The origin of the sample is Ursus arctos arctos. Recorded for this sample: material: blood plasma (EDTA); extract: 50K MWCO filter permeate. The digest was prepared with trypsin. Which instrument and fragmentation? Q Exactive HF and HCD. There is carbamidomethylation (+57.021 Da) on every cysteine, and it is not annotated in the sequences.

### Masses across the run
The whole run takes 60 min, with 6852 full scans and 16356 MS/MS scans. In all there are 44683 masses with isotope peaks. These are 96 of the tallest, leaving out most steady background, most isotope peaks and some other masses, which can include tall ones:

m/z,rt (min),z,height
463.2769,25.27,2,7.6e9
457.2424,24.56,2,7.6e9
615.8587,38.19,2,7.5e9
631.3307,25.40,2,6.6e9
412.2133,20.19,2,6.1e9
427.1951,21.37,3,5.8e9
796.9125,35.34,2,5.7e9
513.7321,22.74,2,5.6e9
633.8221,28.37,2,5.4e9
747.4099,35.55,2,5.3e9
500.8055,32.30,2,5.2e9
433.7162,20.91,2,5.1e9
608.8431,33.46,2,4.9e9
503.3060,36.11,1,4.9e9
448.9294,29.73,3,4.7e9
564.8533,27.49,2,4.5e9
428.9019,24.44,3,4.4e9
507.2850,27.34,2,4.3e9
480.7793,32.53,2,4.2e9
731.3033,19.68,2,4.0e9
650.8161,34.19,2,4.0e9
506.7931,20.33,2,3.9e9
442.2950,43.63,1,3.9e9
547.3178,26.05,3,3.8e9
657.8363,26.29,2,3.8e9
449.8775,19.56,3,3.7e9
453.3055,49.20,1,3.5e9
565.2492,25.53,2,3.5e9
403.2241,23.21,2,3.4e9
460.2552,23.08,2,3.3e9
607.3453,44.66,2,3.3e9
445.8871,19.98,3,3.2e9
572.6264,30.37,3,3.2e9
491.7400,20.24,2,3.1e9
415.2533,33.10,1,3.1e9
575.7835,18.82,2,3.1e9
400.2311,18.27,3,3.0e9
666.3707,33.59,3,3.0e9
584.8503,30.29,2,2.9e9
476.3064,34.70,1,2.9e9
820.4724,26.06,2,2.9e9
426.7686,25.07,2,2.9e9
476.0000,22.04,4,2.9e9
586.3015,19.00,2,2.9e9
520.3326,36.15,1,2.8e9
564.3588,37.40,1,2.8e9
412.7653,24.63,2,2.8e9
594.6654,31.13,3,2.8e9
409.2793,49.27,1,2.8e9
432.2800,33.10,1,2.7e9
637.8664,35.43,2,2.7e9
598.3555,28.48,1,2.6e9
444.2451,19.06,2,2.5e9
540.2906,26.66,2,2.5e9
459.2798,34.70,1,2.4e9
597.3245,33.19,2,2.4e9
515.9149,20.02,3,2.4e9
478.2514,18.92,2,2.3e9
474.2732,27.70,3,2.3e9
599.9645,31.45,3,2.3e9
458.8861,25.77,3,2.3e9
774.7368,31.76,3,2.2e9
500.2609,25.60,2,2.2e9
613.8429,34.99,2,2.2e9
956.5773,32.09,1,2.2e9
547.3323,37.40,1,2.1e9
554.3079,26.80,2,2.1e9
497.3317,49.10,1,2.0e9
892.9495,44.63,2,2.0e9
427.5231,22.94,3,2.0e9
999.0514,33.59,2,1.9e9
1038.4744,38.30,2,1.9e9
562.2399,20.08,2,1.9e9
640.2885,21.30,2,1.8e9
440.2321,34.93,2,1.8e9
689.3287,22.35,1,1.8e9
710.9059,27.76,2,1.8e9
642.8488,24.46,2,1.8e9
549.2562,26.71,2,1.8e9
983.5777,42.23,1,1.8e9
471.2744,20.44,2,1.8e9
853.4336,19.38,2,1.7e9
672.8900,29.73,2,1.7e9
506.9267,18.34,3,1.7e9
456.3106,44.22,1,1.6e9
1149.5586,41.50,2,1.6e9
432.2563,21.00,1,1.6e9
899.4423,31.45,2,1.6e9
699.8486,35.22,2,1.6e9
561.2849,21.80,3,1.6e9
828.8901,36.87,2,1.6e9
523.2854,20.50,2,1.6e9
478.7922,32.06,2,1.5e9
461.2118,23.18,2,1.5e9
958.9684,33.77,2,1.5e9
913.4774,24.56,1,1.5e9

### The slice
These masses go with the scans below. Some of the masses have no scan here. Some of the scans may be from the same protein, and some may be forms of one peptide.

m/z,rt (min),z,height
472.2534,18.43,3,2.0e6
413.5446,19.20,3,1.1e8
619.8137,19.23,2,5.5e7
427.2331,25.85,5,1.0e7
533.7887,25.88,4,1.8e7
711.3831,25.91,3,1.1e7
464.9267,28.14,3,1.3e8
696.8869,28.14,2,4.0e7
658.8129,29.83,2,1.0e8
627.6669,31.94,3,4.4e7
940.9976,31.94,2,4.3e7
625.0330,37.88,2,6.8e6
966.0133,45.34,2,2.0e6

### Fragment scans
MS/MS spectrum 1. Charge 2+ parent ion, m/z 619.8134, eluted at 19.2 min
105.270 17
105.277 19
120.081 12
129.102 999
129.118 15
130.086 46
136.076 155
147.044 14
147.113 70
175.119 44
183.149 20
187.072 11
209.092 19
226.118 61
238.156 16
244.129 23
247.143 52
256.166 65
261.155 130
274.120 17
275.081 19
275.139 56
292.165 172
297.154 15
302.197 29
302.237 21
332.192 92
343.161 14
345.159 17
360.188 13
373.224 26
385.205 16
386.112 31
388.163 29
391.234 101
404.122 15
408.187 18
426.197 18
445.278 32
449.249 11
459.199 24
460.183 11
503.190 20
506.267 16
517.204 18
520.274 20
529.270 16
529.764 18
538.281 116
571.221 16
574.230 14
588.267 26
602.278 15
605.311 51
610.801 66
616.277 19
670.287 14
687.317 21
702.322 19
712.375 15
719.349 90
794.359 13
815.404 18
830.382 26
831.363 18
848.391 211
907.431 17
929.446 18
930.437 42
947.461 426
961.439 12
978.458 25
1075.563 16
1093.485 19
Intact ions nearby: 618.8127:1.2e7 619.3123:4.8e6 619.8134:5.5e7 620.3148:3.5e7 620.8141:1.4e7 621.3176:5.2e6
Best candidate: YKVENCLANK
Estimated confidence: 99%
Marked peaks:
147.113: y1
261.155: y2
332.192: y3
445.278: y4
605.311: y5
719.349: y6
848.391: y7
947.461: y8
1075.563: y9
538.281: y9^2
292.165: b2
391.234: b3
520.274: b4
794.359: b6
907.431: b7
978.458: b8
129.102: y1-18
130.086: y1-17
244.129: y2-17
702.322: y6-17
830.382: y7-18
831.363: y7-17
929.446: y8-18
930.437: y8-17
529.270: y9-18^2
529.764: y9-17^2
275.139: b2-17
373.224: b3-18
961.439: b8-17
610.801: parent-18^2
274.120: internal-CL
275.081: internal-NC
343.161: internal-VEN
345.159: internal-CLA
386.112: internal-ENC-18
388.163: internal-NCL
404.122: internal-ENC
459.199: internal-NCLA
503.190: internal-VENC
517.204: internal-ENCL
136.076: imm Y

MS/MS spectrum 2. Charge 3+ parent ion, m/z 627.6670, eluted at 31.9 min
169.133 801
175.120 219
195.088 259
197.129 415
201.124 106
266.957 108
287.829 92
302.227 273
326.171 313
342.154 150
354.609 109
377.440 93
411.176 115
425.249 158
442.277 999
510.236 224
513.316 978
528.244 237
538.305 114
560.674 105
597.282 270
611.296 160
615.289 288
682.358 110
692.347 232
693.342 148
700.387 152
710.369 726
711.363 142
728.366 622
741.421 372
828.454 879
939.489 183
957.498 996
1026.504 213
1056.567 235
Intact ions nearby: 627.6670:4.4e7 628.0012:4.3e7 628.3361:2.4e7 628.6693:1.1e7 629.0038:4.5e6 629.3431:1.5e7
Best candidate: GHFSVSIPVESDIAPVAR
Estimated confidence: 99%
Marked peaks:
175.120: y1
442.277: y4
513.316: y5
741.421: y7
828.454: y8
957.498: y9
1056.567: y10
195.088: b2
342.154: b3
615.289: b6
728.366: b7
425.249: y4-17
939.489: y9-18
411.176: b4-18
510.236: b5-18
597.282: b6-18
710.369: b7-18
711.363: b14-18^2
169.133: internal-PV-28
197.129: internal-PV
201.124: internal-SI
326.171: internal-PVE

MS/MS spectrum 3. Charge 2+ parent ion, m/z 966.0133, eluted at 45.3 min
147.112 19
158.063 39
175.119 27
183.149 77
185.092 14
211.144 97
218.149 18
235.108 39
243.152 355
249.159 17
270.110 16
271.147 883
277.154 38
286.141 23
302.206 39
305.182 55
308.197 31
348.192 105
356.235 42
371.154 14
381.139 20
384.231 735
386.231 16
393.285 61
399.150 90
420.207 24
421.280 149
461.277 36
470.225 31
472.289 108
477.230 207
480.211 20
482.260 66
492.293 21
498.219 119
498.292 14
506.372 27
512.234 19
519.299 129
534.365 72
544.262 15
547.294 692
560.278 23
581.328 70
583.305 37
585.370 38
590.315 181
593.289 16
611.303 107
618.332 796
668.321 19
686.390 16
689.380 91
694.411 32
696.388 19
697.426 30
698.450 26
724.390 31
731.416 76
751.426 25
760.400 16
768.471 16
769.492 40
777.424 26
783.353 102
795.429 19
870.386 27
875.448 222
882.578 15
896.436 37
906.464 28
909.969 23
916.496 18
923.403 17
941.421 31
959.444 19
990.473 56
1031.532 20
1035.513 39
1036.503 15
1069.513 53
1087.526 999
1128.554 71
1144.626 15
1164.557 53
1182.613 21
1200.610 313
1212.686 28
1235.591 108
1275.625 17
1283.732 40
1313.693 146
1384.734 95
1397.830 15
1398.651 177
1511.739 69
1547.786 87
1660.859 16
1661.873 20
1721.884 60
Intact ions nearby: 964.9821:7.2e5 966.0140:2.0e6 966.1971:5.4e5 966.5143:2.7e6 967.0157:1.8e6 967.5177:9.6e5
Best candidate: [Delta:H(2)C(2)]-MLIYAILPDGEVIGDSAK
Estimated confidence: 90%
Marked peaks:
147.112: y1
218.149: y2
305.182: y3
420.207: y4
477.230: y5
590.315: y6
689.380: y7
875.448: y9
990.473: y10
1087.526: y11
544.262: y11^2
1200.610: y12
1313.693: y13
1384.734: y14
1547.786: y15
158.063: b1
271.147: b2
384.231: b3
547.294: b4
618.332: b5
731.416: b6
1069.513: y11-18
243.152: a2
356.235: a3
519.299: a4
183.149: internal-LP-28
211.144: internal-LP
235.108: internal-YA
249.159: internal-IY-28
270.110: internal-PDG
277.154: internal-IY
286.141: internal-GEV
348.192: internal-IYA
399.150: internal-PDGE
461.277: internal-LIYA
498.219: internal-PDGEV
611.303: internal-PDGEVI

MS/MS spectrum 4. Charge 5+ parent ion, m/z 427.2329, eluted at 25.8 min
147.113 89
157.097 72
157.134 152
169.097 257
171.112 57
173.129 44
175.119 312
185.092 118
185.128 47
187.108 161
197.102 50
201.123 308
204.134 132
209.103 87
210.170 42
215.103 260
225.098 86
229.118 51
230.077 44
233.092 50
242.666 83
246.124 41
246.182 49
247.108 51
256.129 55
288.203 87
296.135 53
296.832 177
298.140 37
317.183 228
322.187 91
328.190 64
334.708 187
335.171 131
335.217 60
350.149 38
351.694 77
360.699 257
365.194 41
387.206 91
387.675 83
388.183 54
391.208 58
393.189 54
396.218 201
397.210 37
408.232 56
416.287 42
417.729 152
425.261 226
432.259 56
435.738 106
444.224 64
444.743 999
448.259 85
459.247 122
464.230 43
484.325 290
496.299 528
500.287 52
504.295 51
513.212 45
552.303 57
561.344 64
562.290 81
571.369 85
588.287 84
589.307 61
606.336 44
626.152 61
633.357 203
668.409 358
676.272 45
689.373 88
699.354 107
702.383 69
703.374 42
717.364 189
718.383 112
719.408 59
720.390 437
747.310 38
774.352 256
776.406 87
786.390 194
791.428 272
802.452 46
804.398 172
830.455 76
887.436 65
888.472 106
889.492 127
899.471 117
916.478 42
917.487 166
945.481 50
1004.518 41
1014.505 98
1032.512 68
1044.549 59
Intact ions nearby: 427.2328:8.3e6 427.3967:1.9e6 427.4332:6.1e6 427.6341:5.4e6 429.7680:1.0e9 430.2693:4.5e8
Best candidate: VDLSFRPTQSLPASHAHLR
Estimated confidence: 99%
Marked peaks:
175.119: y1
288.203: y2
425.261: y3
496.299: y4
633.357: y5
317.183: y5^2
720.390: y6
360.699: y6^2
791.428: y7
396.218: y7^2
888.472: y8
444.743: y8^2
296.832: y8^3
215.103: b2
328.190: b3
562.290: b5
718.383: b6
1044.549: b9
702.383: y6-18
351.694: y6-18^2
435.738: y8-18^2
397.210: b4-18
187.108: a2
169.097: internal-PA
173.129: internal-LS-28
197.102: internal-SH-28
201.123: internal-LS
209.103: internal-HA
225.098: internal-SH
229.118: internal-DL
256.129: internal-PAS
296.135: internal-ASH
322.187: internal-AHL
391.208: internal-SFR
393.189: internal-PASH
459.247: internal-HAHL
504.295: internal-LSFR

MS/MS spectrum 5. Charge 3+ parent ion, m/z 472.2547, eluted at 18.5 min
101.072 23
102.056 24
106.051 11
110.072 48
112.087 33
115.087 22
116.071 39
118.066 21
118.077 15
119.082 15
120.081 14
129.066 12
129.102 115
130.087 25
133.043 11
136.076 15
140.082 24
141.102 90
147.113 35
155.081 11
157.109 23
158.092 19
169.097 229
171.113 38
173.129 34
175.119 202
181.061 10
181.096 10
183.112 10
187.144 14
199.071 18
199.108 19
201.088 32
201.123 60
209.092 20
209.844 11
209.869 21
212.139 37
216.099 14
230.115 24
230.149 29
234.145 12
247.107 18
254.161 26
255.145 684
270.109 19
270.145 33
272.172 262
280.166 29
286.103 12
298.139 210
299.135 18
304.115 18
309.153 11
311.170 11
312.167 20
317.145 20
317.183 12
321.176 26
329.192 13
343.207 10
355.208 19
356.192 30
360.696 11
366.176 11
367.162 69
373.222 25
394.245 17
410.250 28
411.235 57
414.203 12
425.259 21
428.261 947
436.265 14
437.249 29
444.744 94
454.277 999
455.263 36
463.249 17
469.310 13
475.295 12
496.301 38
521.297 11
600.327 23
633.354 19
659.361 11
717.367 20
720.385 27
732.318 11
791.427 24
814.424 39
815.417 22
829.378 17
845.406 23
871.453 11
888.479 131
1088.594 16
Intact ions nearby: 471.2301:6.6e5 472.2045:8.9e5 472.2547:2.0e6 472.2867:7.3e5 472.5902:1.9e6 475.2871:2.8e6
Compared with scan 4, this peptide measures about 717.39 Da lighter. The peaks in common include that scan's y4, y5, y5^2, y6, y6^2, y7, y8 and y8^2.
Best candidate: PTQSLPASHAHLR
Estimated confidence: 90%
Marked peaks:
175.119: y1
425.259: y3
496.301: y4
633.354: y5
317.183: y5^2
720.385: y6
360.696: y6^2
791.427: y7
888.479: y8
444.744: y8^2
1088.594: y10
659.361: y12^2
199.108: b2
414.203: b4
157.109: y1-18
158.092: y1-17
871.453: y8-17
600.327: y11-17^2
181.096: b2-18
309.153: b3-18
171.113: a2
101.072: imm Q
110.072: imm H
112.087: imm R-17

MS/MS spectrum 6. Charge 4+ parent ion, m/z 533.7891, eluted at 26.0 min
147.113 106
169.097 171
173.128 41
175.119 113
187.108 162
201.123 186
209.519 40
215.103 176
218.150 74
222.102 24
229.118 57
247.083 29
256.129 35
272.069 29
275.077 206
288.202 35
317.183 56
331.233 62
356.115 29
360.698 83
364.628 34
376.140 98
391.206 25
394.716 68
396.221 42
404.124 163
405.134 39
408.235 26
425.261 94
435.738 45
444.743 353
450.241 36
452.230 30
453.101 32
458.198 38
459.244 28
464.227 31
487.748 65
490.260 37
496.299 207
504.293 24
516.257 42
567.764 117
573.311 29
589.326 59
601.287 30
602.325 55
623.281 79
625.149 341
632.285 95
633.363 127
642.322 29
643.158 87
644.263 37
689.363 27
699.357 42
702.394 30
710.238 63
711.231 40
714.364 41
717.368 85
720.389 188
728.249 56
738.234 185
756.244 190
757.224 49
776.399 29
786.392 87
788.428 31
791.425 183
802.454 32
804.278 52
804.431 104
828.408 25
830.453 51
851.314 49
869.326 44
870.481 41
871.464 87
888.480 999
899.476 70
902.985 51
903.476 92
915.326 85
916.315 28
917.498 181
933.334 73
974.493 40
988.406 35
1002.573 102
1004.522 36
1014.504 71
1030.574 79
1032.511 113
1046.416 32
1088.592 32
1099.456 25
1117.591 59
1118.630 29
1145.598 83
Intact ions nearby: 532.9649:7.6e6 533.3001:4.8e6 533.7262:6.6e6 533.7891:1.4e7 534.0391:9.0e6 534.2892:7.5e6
Same neutral mass as scan 4, in a different charge state and at about the same time. The peaks in common include scan 4's y5, y5^2, y6, y6^2, y7, y7^2, y8 and y8^2.
Best candidate: VDLSFRPTQSLPASHAHLR
Estimated confidence: 99%
Marked peaks:
175.119: y1
288.202: y2
425.261: y3
496.299: y4
633.363: y5
317.183: y5^2
720.389: y6
360.698: y6^2
791.425: y7
396.221: y7^2
888.480: y8
444.743: y8^2
1088.592: y10
573.311: y15^3
902.985: y16^2
602.325: y16^3
215.103: b2
408.235: y3-17
435.738: y8-18^2
187.108: a2
256.129: internal-PAS
391.206: internal-SFR
459.244: internal-HAHL
464.227: internal-PASHA
504.293: internal-LSFR
601.287: internal-PASHAH

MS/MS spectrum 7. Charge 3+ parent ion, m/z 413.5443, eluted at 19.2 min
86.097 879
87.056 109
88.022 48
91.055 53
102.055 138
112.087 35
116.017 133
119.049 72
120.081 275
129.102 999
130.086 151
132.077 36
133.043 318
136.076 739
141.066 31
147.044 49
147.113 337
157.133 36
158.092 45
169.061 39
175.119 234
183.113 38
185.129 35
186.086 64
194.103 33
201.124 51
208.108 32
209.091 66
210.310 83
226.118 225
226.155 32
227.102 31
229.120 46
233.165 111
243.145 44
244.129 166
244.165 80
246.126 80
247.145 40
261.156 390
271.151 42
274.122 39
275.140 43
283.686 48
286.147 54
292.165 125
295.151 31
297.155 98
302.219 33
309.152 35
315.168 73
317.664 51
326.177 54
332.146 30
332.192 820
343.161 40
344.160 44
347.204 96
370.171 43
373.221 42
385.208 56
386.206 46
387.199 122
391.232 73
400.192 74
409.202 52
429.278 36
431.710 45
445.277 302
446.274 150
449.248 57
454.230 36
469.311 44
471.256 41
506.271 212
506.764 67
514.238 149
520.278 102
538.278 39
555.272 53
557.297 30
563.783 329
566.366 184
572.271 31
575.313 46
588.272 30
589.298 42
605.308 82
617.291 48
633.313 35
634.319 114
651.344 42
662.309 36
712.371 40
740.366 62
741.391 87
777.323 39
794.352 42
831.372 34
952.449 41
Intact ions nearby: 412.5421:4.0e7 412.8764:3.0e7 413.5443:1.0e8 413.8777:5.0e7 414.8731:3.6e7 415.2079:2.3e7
Same neutral mass as scan 1, at another charge and at about the same time. Recurring here: that scan's b4, b6, y1, y2, y3, y4, y5 and y9^2.
Best candidate: YKVENCLANK
Estimated confidence: 99%
Marked peaks:
147.113: y1
261.156: y2
332.192: y3
445.277: y4
605.308: y5
538.278: y9^2
292.165: b2
391.232: b3
520.278: b4
634.319: b5
317.664: b5^2
794.352: b6
129.102: y1-18
130.086: y1-17
243.145: y2-18
244.129: y2-17
315.168: y3-17
831.372: y7-17
275.140: b2-17
373.221: b3-18
617.291: b5-17
309.152: b5-17^2
777.323: b6-17
157.133: internal-LA-28
158.092: internal-AN-28
185.129: internal-LA
186.086: internal-AN
201.124: internal-VE-28
229.120: internal-VE
246.126: internal-CL-28
274.122: internal-CL
343.161: internal-VEN
471.256: internal-KVEN
86.097: imm L/I
87.056: imm N
102.055: imm E
133.043: imm C(cam)
136.076: imm Y

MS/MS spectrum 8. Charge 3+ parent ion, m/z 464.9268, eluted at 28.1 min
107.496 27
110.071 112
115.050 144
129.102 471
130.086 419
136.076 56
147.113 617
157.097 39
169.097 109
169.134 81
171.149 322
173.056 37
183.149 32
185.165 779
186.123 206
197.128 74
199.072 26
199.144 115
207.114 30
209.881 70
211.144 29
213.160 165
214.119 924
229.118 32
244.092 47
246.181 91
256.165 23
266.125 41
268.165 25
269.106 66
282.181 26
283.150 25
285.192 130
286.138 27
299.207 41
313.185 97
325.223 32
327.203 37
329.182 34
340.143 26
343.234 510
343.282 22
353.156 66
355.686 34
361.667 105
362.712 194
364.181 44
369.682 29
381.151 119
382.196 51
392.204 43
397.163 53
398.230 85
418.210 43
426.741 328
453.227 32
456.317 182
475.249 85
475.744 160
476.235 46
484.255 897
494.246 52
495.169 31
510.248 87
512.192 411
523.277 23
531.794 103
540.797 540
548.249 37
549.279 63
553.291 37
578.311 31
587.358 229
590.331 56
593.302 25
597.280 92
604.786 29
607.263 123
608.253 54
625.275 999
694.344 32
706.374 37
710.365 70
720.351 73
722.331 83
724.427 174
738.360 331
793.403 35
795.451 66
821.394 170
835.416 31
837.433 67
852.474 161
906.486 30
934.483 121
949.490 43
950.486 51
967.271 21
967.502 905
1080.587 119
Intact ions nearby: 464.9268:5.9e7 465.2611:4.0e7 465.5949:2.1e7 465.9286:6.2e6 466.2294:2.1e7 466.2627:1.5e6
Best candidate: GGVVLN[Deamidated]GAHMLPVK
Estimated confidence: 99%
Marked peaks:
147.113: y1
246.181: y2
343.234: y3
456.317: y4
587.358: y5
362.712: y6^2
795.451: y7
398.230: y7^2
852.474: y8
426.741: y8^2
967.502: y9
484.255: y9^2
1080.587: y10
540.797: y10^2
590.331: y11^2
115.050: b2
214.119: b3
313.185: b4
129.102: y1-18
130.086: y1-17
325.223: y3-18
475.744: y9-17^2
186.123: a3
285.192: a4
157.097: internal-GV
169.134: internal-PV-28
171.149: internal-VV-28
173.056: internal-N[Deamidated]G
183.149: internal-LP-28
185.165: internal-VL-28
197.128: internal-PV
199.144: internal-VV
211.144: internal-LP
213.160: internal-VL
229.118: internal-LN[Deamidated]
244.092: internal-N[Deamidated]GA
256.165: internal-GVV
266.125: internal-GAH
269.106: internal-HM
286.138: internal-LN[Deamidated]G
340.143: internal-AHM
381.151: internal-N[Deamidated]GAH
397.163: internal-GAHM
453.227: internal-AHML
110.071: imm H

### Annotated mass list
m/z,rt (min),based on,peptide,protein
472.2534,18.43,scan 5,PTQSLPASHAHLR,Alpha-2-macroglobulin (A0A384CLK6)
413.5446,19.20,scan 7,YKVENCLANK,Alpha-2-macroglobulin (A0A384CLK6)
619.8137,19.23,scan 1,YKVENCLANK,Alpha-2-macroglobulin (A0A384CLK6)
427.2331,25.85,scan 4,VDLSFRPTQSLPASHAHLR,Alpha-2-macroglobulin (A0A384CLK6)
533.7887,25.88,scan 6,VDLSFRPTQSLPASHAHLR,Alpha-2-macroglobulin (A0A384CLK6)
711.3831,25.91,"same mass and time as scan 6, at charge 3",VDLSFRPTQSLPASHAHLR,Alpha-2-macroglobulin (A0A384CLK6)
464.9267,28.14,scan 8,GGVVLN[Deamidated]GAHMLPVK,Alpha-2-macroglobulin (A0A384CLK6)
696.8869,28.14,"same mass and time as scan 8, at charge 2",GGVVLN[Deamidated]GAHMLPVK,Alpha-2-macroglobulin (A0A384CLK6)
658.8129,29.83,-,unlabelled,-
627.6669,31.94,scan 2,GHFSVSIPVESDIAPVAR,Alpha-2-macroglobulin (A0A384CLK6)
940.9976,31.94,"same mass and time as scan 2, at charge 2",GHFSVSIPVESDIAPVAR,Alpha-2-macroglobulin (A0A384CLK6)
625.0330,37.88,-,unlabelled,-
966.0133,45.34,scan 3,[Delta:H(2)C(2)]-MLIYAILPDGEVIGDSAK,Alpha-2-macroglobulin (A0A384CLK6)

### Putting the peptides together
- Scans 1, 2, 3, 4, 5, 6, 7 and 8: 6 peptides of Alpha-2-macroglobulin (LOC103669158, A0A384CLK6, Ursus maritimus). These scans cover residues 528-541 and 547-611 of its 1500 residues.